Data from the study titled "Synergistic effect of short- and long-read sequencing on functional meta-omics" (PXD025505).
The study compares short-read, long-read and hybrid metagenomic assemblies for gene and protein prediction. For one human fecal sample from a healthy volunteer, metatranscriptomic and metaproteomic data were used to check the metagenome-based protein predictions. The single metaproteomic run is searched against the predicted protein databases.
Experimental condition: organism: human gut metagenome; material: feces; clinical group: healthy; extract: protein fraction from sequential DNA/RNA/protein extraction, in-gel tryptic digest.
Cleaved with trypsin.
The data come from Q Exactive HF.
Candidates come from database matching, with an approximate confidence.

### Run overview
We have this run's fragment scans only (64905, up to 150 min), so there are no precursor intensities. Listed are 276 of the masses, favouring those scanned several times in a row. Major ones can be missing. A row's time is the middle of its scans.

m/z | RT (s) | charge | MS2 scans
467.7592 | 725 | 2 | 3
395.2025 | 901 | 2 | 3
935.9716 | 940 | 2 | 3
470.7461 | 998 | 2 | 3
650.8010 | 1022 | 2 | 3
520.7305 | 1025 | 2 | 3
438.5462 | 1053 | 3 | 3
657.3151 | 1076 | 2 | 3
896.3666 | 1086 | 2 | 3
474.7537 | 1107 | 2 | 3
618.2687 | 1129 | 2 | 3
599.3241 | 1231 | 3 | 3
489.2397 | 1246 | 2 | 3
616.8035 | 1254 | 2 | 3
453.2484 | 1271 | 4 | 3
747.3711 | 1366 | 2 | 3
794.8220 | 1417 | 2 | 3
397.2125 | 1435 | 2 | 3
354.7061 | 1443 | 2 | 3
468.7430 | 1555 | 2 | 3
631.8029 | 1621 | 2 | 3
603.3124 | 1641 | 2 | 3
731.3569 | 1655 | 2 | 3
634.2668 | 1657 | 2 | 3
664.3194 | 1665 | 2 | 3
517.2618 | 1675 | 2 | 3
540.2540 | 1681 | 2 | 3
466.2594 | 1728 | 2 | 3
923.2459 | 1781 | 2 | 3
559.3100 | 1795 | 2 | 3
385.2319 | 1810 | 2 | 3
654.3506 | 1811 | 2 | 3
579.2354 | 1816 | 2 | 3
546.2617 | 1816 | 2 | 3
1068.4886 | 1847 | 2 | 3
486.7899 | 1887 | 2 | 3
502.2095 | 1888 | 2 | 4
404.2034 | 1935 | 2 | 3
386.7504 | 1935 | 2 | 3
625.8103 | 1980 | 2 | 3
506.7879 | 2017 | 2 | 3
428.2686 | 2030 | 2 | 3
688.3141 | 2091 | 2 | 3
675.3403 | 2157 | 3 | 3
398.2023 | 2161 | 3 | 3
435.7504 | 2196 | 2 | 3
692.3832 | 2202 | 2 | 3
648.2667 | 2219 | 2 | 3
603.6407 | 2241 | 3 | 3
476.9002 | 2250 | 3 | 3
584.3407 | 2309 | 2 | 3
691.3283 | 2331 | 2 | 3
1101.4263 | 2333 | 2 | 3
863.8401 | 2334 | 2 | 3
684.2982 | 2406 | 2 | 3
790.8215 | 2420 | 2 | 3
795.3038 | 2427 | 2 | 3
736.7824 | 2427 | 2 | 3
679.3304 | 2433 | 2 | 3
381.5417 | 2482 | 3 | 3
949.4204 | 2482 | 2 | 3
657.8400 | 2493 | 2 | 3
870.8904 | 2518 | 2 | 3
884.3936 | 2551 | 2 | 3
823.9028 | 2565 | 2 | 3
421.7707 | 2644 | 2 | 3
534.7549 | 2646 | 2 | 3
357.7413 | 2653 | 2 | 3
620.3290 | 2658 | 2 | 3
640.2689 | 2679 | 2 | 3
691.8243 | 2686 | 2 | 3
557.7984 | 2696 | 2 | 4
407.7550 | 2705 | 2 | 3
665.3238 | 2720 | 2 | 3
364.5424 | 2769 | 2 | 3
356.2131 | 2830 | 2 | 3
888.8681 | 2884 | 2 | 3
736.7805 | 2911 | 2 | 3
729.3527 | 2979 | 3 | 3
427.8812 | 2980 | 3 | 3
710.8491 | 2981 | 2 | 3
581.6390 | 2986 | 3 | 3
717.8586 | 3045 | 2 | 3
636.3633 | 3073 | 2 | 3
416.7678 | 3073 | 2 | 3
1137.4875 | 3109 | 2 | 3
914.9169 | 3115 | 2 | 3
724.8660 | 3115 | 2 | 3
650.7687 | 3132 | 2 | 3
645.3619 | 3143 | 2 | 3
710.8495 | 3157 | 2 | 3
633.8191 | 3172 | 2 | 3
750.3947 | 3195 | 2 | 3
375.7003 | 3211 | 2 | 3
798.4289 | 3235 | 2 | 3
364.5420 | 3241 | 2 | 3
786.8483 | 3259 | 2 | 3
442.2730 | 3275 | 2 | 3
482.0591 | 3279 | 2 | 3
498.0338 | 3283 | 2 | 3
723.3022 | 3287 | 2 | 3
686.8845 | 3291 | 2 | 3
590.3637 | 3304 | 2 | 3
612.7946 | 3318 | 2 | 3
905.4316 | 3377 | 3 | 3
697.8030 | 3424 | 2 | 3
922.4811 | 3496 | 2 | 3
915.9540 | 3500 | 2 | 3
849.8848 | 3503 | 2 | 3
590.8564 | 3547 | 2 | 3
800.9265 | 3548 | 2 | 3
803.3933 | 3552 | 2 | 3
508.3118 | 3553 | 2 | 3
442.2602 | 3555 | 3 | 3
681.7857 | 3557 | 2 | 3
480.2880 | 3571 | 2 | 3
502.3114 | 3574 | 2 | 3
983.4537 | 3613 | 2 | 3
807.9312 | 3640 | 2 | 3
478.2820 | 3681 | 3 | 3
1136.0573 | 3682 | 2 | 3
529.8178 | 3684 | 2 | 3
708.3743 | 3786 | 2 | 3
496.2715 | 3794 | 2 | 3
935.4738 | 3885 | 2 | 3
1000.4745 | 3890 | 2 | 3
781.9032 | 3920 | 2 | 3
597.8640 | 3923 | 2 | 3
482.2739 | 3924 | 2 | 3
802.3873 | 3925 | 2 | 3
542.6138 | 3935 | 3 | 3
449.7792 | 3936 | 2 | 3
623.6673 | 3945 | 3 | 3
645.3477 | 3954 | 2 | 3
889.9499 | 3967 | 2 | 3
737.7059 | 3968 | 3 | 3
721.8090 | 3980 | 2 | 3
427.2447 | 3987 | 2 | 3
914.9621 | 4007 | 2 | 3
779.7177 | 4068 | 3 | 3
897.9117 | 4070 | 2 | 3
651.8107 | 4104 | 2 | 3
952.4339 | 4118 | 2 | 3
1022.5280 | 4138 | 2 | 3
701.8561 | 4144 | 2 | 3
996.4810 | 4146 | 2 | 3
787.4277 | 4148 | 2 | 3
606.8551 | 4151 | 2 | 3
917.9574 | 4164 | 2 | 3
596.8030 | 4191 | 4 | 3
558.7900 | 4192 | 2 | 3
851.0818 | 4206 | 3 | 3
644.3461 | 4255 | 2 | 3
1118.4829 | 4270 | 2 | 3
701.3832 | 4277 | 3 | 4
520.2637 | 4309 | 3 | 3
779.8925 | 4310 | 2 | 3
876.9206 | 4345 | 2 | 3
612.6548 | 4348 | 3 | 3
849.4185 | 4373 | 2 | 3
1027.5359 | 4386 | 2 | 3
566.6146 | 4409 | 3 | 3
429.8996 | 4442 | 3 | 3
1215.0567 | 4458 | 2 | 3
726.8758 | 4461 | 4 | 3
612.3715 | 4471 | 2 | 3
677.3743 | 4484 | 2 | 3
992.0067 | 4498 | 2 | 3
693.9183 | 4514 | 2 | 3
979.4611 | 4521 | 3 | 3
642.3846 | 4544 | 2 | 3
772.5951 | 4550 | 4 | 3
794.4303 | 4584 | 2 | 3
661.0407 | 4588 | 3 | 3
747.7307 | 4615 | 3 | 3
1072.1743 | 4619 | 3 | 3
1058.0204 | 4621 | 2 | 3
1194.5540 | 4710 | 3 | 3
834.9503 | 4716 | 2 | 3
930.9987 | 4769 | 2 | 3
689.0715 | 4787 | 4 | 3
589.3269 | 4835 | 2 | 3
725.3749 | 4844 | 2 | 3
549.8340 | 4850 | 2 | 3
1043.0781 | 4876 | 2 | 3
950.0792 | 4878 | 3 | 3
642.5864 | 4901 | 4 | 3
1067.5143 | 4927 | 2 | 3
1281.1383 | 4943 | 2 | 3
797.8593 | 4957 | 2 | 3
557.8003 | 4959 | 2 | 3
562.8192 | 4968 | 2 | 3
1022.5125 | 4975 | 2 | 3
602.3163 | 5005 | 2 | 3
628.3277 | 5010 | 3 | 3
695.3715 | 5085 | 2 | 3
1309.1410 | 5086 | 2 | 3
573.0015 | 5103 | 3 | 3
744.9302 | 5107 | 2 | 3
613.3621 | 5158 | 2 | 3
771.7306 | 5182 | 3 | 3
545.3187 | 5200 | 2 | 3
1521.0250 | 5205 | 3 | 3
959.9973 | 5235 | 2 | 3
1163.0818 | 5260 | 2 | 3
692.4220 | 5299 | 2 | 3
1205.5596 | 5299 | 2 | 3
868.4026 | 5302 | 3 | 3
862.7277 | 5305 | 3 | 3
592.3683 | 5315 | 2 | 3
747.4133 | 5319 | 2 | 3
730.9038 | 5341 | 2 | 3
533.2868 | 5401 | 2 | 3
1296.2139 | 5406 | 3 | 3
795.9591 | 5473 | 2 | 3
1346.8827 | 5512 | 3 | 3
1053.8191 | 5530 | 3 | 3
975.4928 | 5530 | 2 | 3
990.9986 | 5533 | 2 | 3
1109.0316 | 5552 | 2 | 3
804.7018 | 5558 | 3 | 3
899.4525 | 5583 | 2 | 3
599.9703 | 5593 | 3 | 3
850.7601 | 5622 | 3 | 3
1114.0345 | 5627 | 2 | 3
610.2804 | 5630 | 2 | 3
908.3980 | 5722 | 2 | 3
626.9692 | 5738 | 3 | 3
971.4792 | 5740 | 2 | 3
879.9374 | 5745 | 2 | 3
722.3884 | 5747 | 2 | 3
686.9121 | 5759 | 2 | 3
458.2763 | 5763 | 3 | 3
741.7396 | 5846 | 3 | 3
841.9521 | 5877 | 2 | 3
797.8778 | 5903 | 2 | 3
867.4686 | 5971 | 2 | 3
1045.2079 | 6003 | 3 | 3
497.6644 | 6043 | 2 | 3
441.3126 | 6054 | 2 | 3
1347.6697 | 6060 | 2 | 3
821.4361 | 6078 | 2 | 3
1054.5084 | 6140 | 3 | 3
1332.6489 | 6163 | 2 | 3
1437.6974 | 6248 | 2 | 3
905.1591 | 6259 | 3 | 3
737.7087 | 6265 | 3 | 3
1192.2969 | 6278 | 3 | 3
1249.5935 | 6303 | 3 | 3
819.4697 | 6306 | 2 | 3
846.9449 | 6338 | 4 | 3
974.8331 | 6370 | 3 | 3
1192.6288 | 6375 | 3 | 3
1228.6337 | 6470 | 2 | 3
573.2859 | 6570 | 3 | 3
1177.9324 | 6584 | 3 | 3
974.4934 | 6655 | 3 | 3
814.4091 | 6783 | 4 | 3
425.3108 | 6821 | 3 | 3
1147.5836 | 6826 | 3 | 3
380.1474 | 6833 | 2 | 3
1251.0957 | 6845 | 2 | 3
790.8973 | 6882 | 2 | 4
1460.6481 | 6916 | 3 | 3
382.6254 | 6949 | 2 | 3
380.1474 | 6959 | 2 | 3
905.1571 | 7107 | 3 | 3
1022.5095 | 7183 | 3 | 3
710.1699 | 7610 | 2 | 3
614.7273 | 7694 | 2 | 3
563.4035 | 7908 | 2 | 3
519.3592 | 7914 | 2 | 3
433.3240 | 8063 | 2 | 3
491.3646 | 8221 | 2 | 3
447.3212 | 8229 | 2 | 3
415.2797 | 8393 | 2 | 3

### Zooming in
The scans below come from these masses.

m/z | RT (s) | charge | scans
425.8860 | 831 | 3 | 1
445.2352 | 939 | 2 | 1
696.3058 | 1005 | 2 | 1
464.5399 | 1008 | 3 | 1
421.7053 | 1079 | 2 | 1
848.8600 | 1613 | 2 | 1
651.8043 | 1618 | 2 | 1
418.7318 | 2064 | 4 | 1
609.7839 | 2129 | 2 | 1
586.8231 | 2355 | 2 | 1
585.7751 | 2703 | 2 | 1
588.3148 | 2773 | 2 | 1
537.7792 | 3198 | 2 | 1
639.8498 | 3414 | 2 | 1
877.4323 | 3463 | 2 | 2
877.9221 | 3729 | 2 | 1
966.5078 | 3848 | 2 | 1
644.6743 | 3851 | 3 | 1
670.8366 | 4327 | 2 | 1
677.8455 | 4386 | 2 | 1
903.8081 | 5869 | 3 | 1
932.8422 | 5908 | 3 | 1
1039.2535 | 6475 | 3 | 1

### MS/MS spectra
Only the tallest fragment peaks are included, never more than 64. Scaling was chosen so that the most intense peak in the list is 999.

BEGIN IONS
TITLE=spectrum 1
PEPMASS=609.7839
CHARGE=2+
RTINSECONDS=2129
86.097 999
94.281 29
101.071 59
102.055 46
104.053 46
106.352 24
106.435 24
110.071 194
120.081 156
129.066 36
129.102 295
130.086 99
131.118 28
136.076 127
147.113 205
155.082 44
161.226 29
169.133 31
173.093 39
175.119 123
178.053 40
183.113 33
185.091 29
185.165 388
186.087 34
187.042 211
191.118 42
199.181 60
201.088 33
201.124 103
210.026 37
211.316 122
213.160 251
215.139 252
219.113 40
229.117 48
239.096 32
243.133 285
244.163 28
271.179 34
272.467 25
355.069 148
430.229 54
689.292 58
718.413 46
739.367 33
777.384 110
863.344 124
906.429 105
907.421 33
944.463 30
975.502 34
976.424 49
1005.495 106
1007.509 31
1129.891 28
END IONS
Rank 1: IEISSPC[+57.0215]C[+57.0215]PR
Confidence: tentative
Peaks accounted for: 86.097 (immonium L/I); 243.133 (b2); 215.139 (a2); 863.344 (y7); 175.119 (y1); 689.292 (y5); 976.424 (y8); 102.055 (immonium E)

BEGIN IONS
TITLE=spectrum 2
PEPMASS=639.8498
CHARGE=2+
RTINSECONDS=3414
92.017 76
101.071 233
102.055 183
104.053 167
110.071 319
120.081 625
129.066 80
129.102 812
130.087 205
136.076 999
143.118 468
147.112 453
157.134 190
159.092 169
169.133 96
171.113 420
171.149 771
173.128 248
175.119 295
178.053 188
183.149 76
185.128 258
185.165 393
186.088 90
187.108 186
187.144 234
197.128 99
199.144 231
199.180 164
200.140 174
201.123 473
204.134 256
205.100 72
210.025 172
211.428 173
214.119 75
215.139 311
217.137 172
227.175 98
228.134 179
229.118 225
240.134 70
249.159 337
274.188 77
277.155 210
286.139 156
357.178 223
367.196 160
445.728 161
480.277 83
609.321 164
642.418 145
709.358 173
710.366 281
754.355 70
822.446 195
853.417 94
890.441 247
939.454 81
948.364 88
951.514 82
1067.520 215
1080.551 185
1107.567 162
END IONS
Rank 1: VVEQLTELYGK
Confidence: confident
Peaks accounted for: 136.076 (immonium Y); 129.102 (y1-H2O); 171.149 (a2); 147.112 (y1); 710.366 (y6); 204.134 (y2); 101.071 (immonium Q); 199.144 (b2); 357.178 (int. VEQ); 130.087 (y1-NH3); 187.108 (y2-NH3); 1080.551 (y9); 102.055 (immonium E); 609.321 (y5); 367.196 (y3); 480.277 (y4); 951.514 (y8)

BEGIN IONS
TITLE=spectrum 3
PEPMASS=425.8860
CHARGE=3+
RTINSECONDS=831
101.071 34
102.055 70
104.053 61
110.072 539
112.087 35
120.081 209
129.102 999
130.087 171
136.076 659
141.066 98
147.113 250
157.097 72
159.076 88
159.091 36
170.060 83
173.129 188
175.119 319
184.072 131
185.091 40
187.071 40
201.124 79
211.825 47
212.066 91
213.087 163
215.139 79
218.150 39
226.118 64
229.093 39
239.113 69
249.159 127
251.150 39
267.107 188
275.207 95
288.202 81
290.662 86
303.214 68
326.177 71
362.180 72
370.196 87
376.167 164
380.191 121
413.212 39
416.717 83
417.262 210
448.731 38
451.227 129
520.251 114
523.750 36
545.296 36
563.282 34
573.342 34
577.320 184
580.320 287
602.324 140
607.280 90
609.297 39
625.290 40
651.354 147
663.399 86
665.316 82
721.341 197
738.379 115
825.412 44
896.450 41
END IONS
Rank 1: HELASSAYNKR
Confidence: confident
Peaks accounted for: 136.076 (immonium Y); 110.072 (immonium H); 175.119 (y1); 580.320 (y4); 417.262 (y3); 267.107 (b2); 651.354 (y5); 451.227 (b4); 380.191 (b3); 738.379 (y6); 520.251 (b5-H2O); 141.066 (int. AS-H2O); 607.280 (b6-H2O); 159.076 (int. AS); 290.662 (y4²⁺); 362.180 (b3-H2O); 326.177 (y5²⁺); 102.055 (immonium E); 239.113 (a2); 303.214 (y2); 226.118 (b4²⁺); 825.412 (y7); 896.450 (y8); 625.290 (b6); 413.212 (y7²⁺); 448.731 (y8²⁺); 112.087 (immonium R-NH3); 563.282 (y4-NH3)

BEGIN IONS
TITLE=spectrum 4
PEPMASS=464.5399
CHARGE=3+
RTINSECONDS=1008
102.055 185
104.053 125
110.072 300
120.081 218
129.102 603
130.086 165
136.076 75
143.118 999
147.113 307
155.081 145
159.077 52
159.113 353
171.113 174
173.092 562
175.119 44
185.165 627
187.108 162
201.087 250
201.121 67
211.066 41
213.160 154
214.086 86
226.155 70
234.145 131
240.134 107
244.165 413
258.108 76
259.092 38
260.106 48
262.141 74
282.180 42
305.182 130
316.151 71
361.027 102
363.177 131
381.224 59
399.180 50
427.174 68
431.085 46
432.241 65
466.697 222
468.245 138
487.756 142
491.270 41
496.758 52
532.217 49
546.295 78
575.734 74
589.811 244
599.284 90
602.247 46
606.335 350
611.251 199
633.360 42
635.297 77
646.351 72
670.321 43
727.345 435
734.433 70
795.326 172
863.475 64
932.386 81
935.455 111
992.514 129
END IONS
Rank 1: GIASMHC[+57.0215]SANTDK
Confidence: confident
Peaks accounted for: 143.118 (a2); 129.102 (y1-H2O); 173.092 (y3-H2O²⁺); 147.113 (y1); 110.072 (immonium H); 466.697 (y8²⁺); 611.251 (y11²⁺); 171.113 (b2); 795.326 (y7); 130.086 (y1-NH3); 104.053 (immonium M); 932.386 (y8); 635.297 (y6); 262.141 (y2); 575.734 (y10²⁺); 427.174 (int. ASMH); 532.217 (y9²⁺); 602.247 (y11-H2O²⁺)
Another precursor seems to contribute: VLSVEEKPQHPK, charge 3, m/z 464.26; its peaks: 213.160 (b2); 244.165 (y2); 381.224 (y3); 606.335 (y5); 734.433 (y6); 863.475 (y7); 992.514 (y8)

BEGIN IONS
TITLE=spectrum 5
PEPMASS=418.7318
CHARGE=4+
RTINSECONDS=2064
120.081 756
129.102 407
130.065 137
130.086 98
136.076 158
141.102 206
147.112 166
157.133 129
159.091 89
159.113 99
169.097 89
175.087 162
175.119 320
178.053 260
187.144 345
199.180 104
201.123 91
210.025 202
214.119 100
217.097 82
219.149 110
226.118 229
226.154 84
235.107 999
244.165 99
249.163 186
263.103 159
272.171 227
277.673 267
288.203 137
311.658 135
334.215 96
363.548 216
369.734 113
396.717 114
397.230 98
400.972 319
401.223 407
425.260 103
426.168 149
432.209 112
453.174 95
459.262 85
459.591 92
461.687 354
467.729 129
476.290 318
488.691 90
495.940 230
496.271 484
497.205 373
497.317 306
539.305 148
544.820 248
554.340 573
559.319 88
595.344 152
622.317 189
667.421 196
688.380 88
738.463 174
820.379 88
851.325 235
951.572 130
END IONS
Rank 1: APQWTHGGVALGPKPR
Confidence: confident
Peaks accounted for: 554.340 (y5); 401.223 (y15⁴⁺ M+1); 175.119 (y1); 400.972 (y15⁴⁺); 476.290 (y10²⁺); 497.317 (y4); 277.673 (y5²⁺); 544.820 (y11²⁺); 272.171 (y2); 363.548 (y11³⁺); 141.102 (a2); 667.421 (y6); 249.163 (y4²⁺); 738.463 (y7); 595.344 (y12²⁺); 951.572 (y10); 467.729 (b9²⁺); 369.734 (y7²⁺); 214.119 (int. GGV); 397.230 (y12³⁺); 334.215 (y6²⁺); 169.097 (b2); 159.091 (immonium W); 688.380 (y13²⁺)

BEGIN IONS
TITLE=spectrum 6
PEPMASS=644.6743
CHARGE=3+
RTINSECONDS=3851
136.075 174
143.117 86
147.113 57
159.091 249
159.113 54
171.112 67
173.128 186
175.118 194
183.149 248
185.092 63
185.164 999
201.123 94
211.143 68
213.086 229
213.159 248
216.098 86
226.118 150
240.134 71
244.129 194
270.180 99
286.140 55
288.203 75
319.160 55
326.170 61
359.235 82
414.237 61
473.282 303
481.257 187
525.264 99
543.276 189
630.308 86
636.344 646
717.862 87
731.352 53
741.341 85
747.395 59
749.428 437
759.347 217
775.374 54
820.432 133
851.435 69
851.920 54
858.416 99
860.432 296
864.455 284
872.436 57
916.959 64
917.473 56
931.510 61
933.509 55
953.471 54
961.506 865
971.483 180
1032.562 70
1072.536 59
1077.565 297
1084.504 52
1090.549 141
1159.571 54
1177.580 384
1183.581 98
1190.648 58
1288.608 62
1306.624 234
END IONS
Rank 1: VIGLDKESEPDIYNAIR
Confidence: confident
Peaks accounted for: 185.164 (a2); 961.506 (y8); 636.344 (y5); 749.428 (y6); 1177.580 (y10); 473.282 (y4); 860.432 (y15²⁺); 864.455 (y7); 213.159 (b2); 1306.624 (y11); 213.086 (int. PD); 244.129 (int. DK); 175.118 (y1); 481.257 (y8²⁺); 136.075 (immonium Y); 1090.549 (y9); 270.180 (b3); 1183.581 (b11); 717.862 (y12²⁺); 143.117 (int. IG-CO); 359.235 (y3); 288.203 (y2); 171.112 (int. IG); 185.092 (int. PD-CO); 1288.608 (y11-H2O); 326.170 (int. PDI); 1072.536 (y9-H2O); 286.140 (int. GLD); 775.374 (y13²⁺); 1159.571 (y10-H2O); 851.920 (y15-NH3²⁺)

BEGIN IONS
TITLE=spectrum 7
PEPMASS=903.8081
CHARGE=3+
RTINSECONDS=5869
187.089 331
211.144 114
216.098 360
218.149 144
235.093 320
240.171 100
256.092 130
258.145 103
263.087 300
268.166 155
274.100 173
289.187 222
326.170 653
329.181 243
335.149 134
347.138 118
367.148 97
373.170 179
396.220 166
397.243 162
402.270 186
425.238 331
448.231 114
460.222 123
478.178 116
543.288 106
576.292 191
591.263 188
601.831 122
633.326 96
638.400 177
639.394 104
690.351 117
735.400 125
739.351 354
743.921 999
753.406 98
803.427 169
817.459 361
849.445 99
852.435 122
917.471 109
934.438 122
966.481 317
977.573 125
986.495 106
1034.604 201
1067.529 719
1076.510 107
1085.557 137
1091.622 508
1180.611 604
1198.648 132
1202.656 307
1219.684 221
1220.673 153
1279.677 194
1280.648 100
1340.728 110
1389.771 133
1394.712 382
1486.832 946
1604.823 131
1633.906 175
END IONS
Rank 1: MMSQLLDSAVFPGIQGGPLEHVIAAK
Confidence: confident
Peaks accounted for: 743.921 (y15²⁺); 1486.832 (y15); 1091.622 (y11); 817.459 (y16²⁺); 216.098 (int. SQ); 235.093 (a2); 1202.656 (y12-NH3); 263.087 (b2); 329.181 (int. SQL); 289.187 (y3); 1219.684 (y12); 1034.604 (y10); 591.263 (b5); 402.270 (y4); 373.170 (int. DSAV); 638.400 (y6); 1633.906 (y16); 274.100 (int. DSA); 396.220 (int. PGIQ); 268.166 (int. PGI); 218.149 (y2); 1389.771 (y14); 256.092 (int. DSA-H2O); 735.400 (y15-NH3²⁺); 977.573 (y9); 460.222 (int. MSQL); 601.831 (y12-NH3²⁺); 347.138 (int. MSQ); 478.178 (b4); 211.144 (int. PL); 1076.510 (b10); 258.145 (int. SAV)

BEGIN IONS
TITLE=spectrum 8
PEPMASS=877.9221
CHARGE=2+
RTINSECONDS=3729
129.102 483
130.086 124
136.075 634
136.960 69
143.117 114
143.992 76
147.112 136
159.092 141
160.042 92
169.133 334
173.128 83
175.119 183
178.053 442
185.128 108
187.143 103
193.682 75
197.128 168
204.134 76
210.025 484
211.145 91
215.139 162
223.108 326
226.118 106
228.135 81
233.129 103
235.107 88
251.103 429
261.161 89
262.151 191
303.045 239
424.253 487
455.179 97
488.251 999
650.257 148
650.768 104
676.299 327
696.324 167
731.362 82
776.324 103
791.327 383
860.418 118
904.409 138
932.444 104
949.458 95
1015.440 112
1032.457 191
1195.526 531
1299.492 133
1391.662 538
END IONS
Rank 1: SYLPVYQIN[+0.9840]NQGDSR
Confidence: confident
Peaks accounted for: 488.251 (int. PVYQ); 136.075 (immonium Y); 1391.662 (y12); 1195.526 (y10); 251.103 (b2); 791.327 (y7); 676.299 (y6); 223.108 (a2); 262.151 (y2); 1032.457 (y9); 175.119 (y1); 696.324 (y12²⁺); 904.409 (y8); 1015.440 (y9-NH3)

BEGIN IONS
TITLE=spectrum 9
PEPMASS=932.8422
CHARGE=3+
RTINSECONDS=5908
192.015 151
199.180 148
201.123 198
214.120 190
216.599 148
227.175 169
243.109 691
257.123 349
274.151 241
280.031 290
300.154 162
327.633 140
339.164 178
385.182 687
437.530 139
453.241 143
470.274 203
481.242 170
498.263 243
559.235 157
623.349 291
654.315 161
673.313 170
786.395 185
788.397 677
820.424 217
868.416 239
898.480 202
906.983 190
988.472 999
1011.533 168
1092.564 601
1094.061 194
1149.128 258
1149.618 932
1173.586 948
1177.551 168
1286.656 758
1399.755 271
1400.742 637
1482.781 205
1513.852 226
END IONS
Rank 1: AANQILTDGVADLIILGKPAEIEAC[+57.0215]AK via the M+2 peak
Confidence: fairly confident
Peaks accounted for: 988.472 (y9); 1173.586 (y11); 1286.656 (y12); 243.109 (int. NQ); 385.182 (b4); 1092.564 (y21²⁺); 257.123 (b3); 1399.755 (y13); 1149.128 (y22²⁺); 498.263 (b5); 201.123 (y2-NH3); 481.242 (b5-NH3); 227.175 (int. IL); 300.154 (int. ADL); 216.599 (y4-NH3²⁺); 199.180 (int. IL-CO)

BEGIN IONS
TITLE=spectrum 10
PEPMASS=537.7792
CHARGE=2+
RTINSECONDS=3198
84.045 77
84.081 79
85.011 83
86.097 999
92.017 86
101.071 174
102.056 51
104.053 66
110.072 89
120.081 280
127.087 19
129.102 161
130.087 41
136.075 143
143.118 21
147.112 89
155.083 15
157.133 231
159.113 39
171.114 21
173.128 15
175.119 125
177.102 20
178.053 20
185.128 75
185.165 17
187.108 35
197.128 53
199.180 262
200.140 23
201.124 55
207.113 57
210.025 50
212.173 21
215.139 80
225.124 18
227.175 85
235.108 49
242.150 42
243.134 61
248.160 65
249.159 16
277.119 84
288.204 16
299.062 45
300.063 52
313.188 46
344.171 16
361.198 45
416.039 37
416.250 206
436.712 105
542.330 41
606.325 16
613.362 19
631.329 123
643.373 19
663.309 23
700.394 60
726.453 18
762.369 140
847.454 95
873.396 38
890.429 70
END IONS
Rank 1: ALQMGNVWR
Confidence: leaning
Peaks accounted for: 86.097 (immonium L/I); 157.133 (a2); 101.071 (immonium Q); 762.369 (y6); 175.119 (y1); 631.329 (y5); 84.045 (immonium Q-NH3); 185.128 (b2); 890.429 (y7); 104.053 (immonium M); 313.188 (b3); 361.198 (y2); 873.396 (y7-NH3); 344.171 (y2-NH3)

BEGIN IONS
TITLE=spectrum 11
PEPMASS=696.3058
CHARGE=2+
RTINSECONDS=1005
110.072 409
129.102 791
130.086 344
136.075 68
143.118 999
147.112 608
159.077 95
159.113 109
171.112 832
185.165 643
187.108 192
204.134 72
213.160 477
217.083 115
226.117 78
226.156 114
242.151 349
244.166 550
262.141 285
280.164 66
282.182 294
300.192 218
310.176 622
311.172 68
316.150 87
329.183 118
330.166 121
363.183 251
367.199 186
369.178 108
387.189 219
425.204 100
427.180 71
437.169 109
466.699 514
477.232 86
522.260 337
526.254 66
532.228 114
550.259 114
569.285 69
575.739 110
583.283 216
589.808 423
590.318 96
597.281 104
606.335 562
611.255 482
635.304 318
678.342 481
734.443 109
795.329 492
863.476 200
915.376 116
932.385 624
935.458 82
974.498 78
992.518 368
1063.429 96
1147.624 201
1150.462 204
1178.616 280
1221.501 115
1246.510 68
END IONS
The same neutral mass as scan 4, at another charge and at about the same time. The peaks in common include that scan's y2, y6, y7, y8, y8²⁺, y9²⁺, y10²⁺ and y11²⁺.
Rank 1: GIASMHC[+57.0215]SANTDK
Confidence: confident
Peaks accounted for: 143.118 (a2); 171.112 (b2); 129.102 (y1-H2O); 932.385 (y8); 147.112 (y1); 466.699 (y8²⁺); 795.329 (y7); 611.255 (y11²⁺); 110.072 (immonium H); 242.151 (b3); 130.086 (y1-NH3); 635.304 (y6); 262.141 (y2); 363.183 (y3); 1150.462 (y10); 329.183 (b4); 915.376 (b9); 1221.501 (y11); 217.083 (int. TD); 532.228 (y9²⁺); 575.739 (y10²⁺); 597.281 (b6); 1063.429 (y9); 159.077 (int. AS); 477.232 (y4); 427.180 (int. ASMH); 569.285 (a6); 311.172 (b4-H2O)

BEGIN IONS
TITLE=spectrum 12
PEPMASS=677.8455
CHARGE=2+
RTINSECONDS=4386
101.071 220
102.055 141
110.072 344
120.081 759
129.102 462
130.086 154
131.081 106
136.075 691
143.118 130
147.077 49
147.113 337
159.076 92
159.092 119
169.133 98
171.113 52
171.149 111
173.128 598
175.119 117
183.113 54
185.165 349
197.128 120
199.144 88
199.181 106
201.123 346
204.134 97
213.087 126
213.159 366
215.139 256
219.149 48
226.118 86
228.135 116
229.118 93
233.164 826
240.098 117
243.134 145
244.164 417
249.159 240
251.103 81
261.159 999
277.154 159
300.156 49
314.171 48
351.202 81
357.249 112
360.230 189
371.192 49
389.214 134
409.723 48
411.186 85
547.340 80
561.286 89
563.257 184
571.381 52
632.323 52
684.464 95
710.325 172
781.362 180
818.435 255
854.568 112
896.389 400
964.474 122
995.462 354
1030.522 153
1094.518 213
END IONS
Rank 1: LFVVDAFC[+71.0371]GANK
Confidence: fairly confident
Peaks accounted for: 261.159 (b2); 233.164 (a2); 120.081 (immonium F); 129.102 (y1-H2O); 896.389 (y8); 995.462 (y9); 147.113 (y1); 1094.518 (b10); 360.230 (b3); 563.257 (y5); 781.362 (y7); 710.325 (y6); 130.086 (y1-NH3); 389.214 (y4); 314.171 (int. VVD)

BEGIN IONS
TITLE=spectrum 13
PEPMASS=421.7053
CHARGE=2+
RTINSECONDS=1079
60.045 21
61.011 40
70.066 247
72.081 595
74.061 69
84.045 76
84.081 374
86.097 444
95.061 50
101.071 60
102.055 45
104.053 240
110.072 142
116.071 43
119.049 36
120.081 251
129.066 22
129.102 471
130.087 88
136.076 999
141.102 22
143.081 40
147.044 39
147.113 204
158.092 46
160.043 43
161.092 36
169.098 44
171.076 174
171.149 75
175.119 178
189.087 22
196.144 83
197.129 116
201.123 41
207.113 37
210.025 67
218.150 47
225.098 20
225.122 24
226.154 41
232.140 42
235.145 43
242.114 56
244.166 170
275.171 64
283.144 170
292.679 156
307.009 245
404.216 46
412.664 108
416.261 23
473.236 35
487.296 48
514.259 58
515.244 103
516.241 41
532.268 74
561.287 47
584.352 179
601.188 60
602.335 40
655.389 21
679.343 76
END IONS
Rank 1: YFQEGAK
Confidence: confident
Peaks accounted for: 136.076 (immonium Y); 129.102 (y1-H2O); 84.081 (immonium K-NH3); 120.081 (immonium F); 147.113 (y1); 283.144 (a2); 515.244 (y5-NH3); 130.087 (y1-NH3); 679.343 (y6); 84.045 (immonium E-H2O); 532.268 (y5); 275.171 (y3); 101.071 (immonium Q); 514.259 (y5-H2O); 218.150 (y2); 404.216 (y4); 102.055 (immonium E); 201.123 (y2-NH3)

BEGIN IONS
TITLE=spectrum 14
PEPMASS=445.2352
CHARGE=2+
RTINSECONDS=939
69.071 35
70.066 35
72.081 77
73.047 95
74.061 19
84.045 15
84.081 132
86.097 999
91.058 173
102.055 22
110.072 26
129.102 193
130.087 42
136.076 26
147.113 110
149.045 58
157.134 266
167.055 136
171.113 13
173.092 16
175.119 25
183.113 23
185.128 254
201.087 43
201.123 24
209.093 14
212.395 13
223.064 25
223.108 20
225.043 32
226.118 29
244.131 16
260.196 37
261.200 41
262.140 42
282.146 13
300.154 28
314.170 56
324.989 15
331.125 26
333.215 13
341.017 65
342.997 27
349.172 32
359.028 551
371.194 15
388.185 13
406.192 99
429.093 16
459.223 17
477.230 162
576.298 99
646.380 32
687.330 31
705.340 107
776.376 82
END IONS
Rank 1: IAEVAGSDK
Confidence: confident
Peaks accounted for: 86.097 (immonium L/I); 157.134 (a2); 185.128 (b2); 129.102 (y1-H2O); 477.230 (y5); 84.081 (immonium K-NH3); 147.113 (y1); 705.340 (y7); 576.298 (y6); 406.192 (y4); 776.376 (y8); 72.081 (immonium V); 314.170 (b3); 201.087 (int. AE); 262.140 (y2); 130.087 (y1-NH3); 349.172 (y3); 687.330 (y7-H2O); 300.154 (int. AEV); 331.125 (int. AGSD); 102.055 (immonium E); 459.223 (y5-H2O); 244.131 (y2-H2O); 173.092 (int. AE-CO); 84.045 (immonium E-H2O); 371.194 (int. AEVA); 388.185 (y4-H2O); 282.146 (int. AEV-H2O); 171.113 (int. VA)

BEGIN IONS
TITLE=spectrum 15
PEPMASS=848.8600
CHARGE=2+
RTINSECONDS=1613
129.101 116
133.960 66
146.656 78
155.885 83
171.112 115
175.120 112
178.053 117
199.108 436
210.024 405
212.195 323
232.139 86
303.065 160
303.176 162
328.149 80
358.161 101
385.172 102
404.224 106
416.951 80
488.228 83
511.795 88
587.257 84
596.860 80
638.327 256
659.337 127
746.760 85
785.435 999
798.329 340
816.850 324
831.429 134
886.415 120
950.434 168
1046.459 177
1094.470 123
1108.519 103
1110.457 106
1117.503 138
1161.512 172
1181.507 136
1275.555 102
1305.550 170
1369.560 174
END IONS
Rank 1: TPEGMAC[+57.0215]GSM[+15.9949]GPTTAGR
Confidence: confident
Peaks accounted for: 199.108 (b2); 798.329 (y16²⁺); 816.850 (prec-CH4SO²⁺); 1046.459 (y11-CH4SO); 1369.560 (y14); 950.434 (y10); 303.176 (y3); 1117.503 (y12-CH4SO); 1181.507 (y12); 659.337 (y7); 171.112 (a2); 175.120 (y1); 404.224 (y4); 1110.457 (y11); 385.172 (b4); 232.139 (y2); 587.257 (b6); 328.149 (b3)

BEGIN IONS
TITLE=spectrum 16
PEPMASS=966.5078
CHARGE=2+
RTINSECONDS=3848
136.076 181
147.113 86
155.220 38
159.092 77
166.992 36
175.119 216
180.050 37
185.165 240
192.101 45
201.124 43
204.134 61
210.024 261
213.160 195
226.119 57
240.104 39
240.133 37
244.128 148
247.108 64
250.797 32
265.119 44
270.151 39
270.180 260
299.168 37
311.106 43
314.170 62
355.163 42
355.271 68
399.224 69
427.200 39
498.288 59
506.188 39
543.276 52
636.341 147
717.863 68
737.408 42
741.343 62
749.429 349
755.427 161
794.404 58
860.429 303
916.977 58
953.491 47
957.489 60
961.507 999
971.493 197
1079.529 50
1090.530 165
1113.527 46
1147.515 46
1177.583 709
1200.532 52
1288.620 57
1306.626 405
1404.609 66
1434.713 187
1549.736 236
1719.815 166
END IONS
Same neutral mass as scan 6, in a different charge state and at about the same time. Shared peaks include that scan's y1, y5, y6, y8, y10, y11, y12²⁺ and y15²⁺.
Rank 1: VIGLDKESEPDIYNAIR
Confidence: confident
Peaks accounted for: 961.507 (y8); 1177.583 (y10); 1306.626 (y11); 749.429 (y6); 860.429 (y15²⁺); 270.180 (b3); 185.165 (a2); 1549.736 (y13); 175.119 (y1); 971.493 (b9); 213.160 (b2); 1434.713 (y12); 136.076 (immonium Y); 755.427 (b7); 244.128 (int. DK); 636.341 (y5); 399.224 (int. IGLD); 717.863 (y12²⁺); 498.288 (b5); 916.977 (y16²⁺); 1288.620 (y11-H2O); 953.491 (b9-H2O); 299.168 (int. NAI)

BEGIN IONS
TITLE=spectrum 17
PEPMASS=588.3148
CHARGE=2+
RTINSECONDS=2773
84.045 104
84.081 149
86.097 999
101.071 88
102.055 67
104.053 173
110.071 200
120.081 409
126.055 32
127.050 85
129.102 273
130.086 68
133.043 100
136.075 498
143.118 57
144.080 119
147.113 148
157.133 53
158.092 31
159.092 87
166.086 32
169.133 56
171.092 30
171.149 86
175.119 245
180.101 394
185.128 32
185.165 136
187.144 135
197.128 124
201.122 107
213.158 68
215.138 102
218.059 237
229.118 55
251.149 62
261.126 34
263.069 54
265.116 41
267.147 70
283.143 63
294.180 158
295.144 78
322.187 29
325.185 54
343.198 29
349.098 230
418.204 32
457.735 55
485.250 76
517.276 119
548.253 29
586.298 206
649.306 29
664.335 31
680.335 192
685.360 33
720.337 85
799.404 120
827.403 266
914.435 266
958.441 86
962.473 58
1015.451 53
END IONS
Rank 1: GAITIATNMAGR
Confidence: leaning
Peaks accounted for: 86.097 (immonium L/I); 175.119 (y1); 104.053 (immonium M); 101.071 (a2); 720.337 (y7); 325.185 (b4-H2O); 158.092 (y1-NH3); 343.198 (b4); 548.253 (y5); 649.306 (y6)

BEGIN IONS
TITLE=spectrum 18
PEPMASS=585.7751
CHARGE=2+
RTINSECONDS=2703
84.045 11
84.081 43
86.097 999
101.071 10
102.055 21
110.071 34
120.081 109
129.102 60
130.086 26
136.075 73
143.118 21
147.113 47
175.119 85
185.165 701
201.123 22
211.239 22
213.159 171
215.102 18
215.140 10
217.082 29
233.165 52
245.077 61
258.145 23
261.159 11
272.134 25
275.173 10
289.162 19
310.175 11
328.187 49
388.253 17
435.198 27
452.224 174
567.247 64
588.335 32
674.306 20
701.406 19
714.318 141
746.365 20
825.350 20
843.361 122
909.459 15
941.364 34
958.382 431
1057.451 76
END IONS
Rank 1: IVDEFDYNR
Confidence: confident
Peaks accounted for: 86.097 (immonium L/I); 185.165 (a2); 958.382 (y7); 452.224 (y3); 213.159 (b2); 714.318 (y5); 843.361 (y6); 120.081 (immonium F); 175.119 (y1); 1057.451 (y8); 136.075 (immonium Y); 567.247 (y4); 245.077 (int. DE); 328.187 (b3); 941.364 (y7-NH3); 217.082 (int. DE-CO); 435.198 (y3-NH3); 272.134 (y2-NH3); 102.055 (immonium E); 825.350 (y6-H2O); 289.162 (y2); 215.102 (int. VD); 84.045 (immonium E-H2O); 310.175 (b3-H2O)

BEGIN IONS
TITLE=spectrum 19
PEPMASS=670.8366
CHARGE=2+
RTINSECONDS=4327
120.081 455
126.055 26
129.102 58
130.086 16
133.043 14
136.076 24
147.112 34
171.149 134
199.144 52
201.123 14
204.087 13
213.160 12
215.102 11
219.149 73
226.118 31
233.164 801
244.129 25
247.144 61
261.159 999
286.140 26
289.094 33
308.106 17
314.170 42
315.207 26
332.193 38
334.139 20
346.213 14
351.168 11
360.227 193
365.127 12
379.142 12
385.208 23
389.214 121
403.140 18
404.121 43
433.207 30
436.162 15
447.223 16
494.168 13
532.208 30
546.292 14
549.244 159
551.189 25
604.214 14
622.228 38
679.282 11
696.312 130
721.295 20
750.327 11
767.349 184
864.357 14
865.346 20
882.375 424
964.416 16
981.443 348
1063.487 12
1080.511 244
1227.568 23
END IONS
Relative to scan 12, the neutral mass is about 14.02 Da lighter. The peaks in common include that scan's b2, b3, y1 and y4. Moved by the same mass: that scan's b10 to 1080.511, y5 to 549.244, y6 to 696.312, y7 to 767.349, y8 to 882.375.
Rank 1: LFVVDAFC[+57.0215]GANK
Confidence: confident
Peaks accounted for: 261.159 (b2); 233.164 (a2); 120.081 (immonium F); 882.375 (y8); 981.443 (y9); 1080.511 (b10); 360.227 (b3); 767.349 (y7); 549.244 (y5); 171.149 (int. VV-CO); 696.312 (y6); 389.214 (y4); 219.149 (int. FV-CO); 247.144 (int. FV); 129.102 (y1-H2O); 199.144 (int. VV); 314.170 (int. VVD); 332.193 (y3); 147.112 (y1); 289.094 (int. C[+57.0215]GA); 433.207 (int. VDAF); 286.140 (int. VDA); 244.129 (y2-NH3); 385.208 (int. VVDA); 865.346 (y8-NH3); 334.139 (int. DAF); 403.140 (int. C[+57.0215]GAN); 308.106 (int. FC[+57.0215]); 964.416 (y9-NH3); 130.086 (y1-NH3); 436.162 (int. AFC[+57.0215]G); 133.043 (immonium C(cam)); 346.213 (int. FVV); 864.357 (y8-H2O); 494.168 (int. DAFC[+57.0215]); 365.127 (int. FC[+57.0215]G); 1063.487 (y10-NH3); 379.142 (int. AFC[+57.0215]); 679.282 (y6-NH3); 215.102 (int. VD); 750.327 (y7-NH3)

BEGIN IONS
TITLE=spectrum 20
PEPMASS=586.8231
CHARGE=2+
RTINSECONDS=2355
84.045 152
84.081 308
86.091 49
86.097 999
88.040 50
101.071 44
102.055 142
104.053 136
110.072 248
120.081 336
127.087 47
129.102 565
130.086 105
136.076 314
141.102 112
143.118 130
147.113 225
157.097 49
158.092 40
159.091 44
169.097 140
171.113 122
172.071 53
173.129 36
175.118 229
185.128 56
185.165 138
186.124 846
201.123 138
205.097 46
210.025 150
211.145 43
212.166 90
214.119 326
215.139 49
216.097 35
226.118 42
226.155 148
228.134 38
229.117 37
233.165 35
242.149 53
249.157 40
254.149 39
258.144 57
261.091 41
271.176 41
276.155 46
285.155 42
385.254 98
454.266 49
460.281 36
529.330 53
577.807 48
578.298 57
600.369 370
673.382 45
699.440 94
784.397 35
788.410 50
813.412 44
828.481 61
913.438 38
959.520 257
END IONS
Rank 1: NVMEVPKLDK
Confidence: confident
Peaks accounted for: 86.097 (immonium L/I); 186.124 (a2); 129.102 (y1-H2O); 600.369 (y5); 214.119 (b2); 84.081 (immonium K-NH3); 959.520 (y8); 147.113 (y1); 84.045 (immonium E-H2O); 226.155 (int. PK); 102.055 (immonium E); 201.123 (int. EV-CO); 104.053 (immonium M); 130.086 (y1-NH3); 699.440 (y6); 828.481 (y7); 88.040 (immonium D); 454.266 (int. EVPK); 261.091 (int. ME); 229.117 (int. EV)

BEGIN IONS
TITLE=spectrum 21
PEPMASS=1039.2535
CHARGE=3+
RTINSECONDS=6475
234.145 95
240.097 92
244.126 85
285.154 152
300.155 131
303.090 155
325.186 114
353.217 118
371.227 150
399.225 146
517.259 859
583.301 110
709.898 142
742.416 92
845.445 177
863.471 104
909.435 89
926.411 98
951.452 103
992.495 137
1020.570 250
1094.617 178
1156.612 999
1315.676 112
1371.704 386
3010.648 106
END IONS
Rank 1: ELGVPLVTGDIPGVAVIIGSAPTAQEGVDLVK via the M+1 peak
Confidence: tentative
Other contenders: ELGVPLVTGDIPGVAVILGSAPTAQEGVDLVK via the M+1 peak - doubtful
I/L variants: identical fragment masses.
Peaks accounted for, taking the likeliest candidate: 1156.612 (y11); 1371.704 (y14); 1094.617 (b11); 371.227 (a4); 399.225 (b4); 300.155 (b3); 325.186 (int. PGVA)

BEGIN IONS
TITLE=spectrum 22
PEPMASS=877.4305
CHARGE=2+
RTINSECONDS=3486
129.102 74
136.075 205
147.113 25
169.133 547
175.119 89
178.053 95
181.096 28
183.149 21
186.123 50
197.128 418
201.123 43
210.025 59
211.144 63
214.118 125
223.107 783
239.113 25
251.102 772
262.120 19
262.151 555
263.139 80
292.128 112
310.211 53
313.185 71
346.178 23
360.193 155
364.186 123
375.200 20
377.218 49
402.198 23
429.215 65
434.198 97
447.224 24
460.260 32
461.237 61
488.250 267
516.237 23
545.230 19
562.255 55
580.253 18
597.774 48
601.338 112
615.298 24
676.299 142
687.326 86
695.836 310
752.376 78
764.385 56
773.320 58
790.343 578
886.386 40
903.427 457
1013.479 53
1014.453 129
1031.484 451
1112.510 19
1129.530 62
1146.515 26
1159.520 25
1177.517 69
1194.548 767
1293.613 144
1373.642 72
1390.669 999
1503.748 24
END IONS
Compared with scan 8, this peptide measures about 0.98 Da lighter. Shared peaks include that scan's b2, y1, y2 and y6. Shifted by that mass: that scan's y7 to 790.343, y8 to 903.427, y9 to 1031.484, y10 to 1194.548, y12 to 1390.669.
Rank 1: SYLPVYQINNQGDSR
Confidence: confident
Peaks accounted for: 1390.669 (y12); 223.107 (a2); 251.102 (b2); 1194.548 (y10); 790.343 (y7); 262.151 (y2); 169.133 (int. PV-CO); 903.427 (y8); 1031.484 (y9); 197.128 (int. PV); 695.836 (y12²⁺); 488.250 (int. PVYQ); 136.075 (immonium Y); 360.193 (int. PVY); 1293.613 (y11); 676.299 (y6); 1014.453 (y9-NH3); 364.186 (b3); 292.128 (int. YQ); 434.198 (y4); 175.119 (y1); 687.326 (y12-NH3²⁺); 263.139 (int. VY); 752.376 (y13²⁺); 1373.642 (y12-NH3); 1177.517 (y10-NH3); 211.144 (int. LP); 461.237 (b4); 773.320 (y7-NH3); 562.255 (y5); 310.211 (int. LPV); 1013.479 (y9-H2O); 597.774 (y10²⁺); 1503.748 (y13); 346.178 (b3-H2O); 183.149 (int. LP-CO); 545.230 (y5-NH3)

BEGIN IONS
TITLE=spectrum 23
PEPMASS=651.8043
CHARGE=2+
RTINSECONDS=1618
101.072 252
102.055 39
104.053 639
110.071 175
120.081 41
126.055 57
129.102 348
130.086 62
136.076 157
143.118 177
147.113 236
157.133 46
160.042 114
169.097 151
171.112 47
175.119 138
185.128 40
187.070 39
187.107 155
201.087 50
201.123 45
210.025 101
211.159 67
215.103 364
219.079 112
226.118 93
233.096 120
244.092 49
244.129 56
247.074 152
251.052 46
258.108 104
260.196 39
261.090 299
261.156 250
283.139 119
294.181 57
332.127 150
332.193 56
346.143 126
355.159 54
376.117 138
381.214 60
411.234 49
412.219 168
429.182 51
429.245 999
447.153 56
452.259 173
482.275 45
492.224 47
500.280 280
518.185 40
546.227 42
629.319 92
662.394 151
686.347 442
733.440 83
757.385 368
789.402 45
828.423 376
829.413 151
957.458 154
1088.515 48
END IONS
Rank 1: VDMEAAGEAPANK
Confidence: confident
Peaks accounted for: 429.245 (y4); 104.053 (immonium M); 686.347 (y7); 828.423 (y9); 757.385 (y8); 215.103 (b2); 129.102 (y1-H2O); 261.090 (int. ME); 500.280 (y5); 261.156 (y2); 147.113 (y1); 412.219 (y4-NH3); 187.107 (a2); 957.458 (y10); 247.074 (int. DM); 169.097 (int. AP); 332.127 (int. MEA); 376.117 (int. DME); 346.143 (b3); 233.096 (int. ME-CO); 283.139 (int. PAN); 219.079 (int. DM-CO); 258.108 (int. AGE); 629.319 (y6); 130.086 (y1-NH3); 244.129 (y2-NH3); 332.193 (y3); 447.153 (int. DMEA); 355.159 (int. GEAP); 201.087 (int. EA); 411.234 (y4-H2O); 1088.515 (y11); 546.227 (b5); 187.070 (int. GE); 102.055 (immonium E)

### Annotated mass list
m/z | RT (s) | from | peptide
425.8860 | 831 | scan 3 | HELASSAYNKR
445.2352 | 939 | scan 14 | IAEVAGSDK
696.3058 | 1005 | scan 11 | GIASMHC[+57.0215]SANTDK
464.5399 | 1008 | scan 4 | GIASMHC[+57.0215]SANTDK
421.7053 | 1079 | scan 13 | YFQEGAK
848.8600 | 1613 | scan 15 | TPEGMAC[+57.0215]GSM[+15.9949]GPTTAGR
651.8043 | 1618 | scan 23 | VDMEAAGEAPANK
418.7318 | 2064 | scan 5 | APQWTHGGVALGPKPR
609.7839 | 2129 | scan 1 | IEISSPC[+57.0215]C[+57.0215]PR (only a guess)
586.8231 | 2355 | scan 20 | NVMEVPKLDK
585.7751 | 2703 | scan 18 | IVDEFDYNR
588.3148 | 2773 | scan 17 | GAITIATNMAGR (uncertain)
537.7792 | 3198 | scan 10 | ALQMGNVWR (uncertain)
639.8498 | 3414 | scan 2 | VVEQLTELYGK
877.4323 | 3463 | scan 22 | SYLPVYQINNQGDSR
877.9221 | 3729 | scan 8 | SYLPVYQIN[+0.9840]NQGDSR
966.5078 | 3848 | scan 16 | VIGLDKESEPDIYNAIR
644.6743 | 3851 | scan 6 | VIGLDKESEPDIYNAIR
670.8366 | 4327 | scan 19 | LFVVDAFC[+57.0215]GANK
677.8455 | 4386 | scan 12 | LFVVDAFC[+71.0371]GANK
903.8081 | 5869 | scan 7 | MMSQLLDSAVFPGIQGGPLEHVIAAK
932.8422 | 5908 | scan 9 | AANQILTDGVADLIILGKPAEIEAC[+57.0215]AK via the M+2 peak
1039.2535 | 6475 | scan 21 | ELGVPLVTGDIPGVAVIIGSAPTAQEGVDLVK via the M+1 peak (only a guess)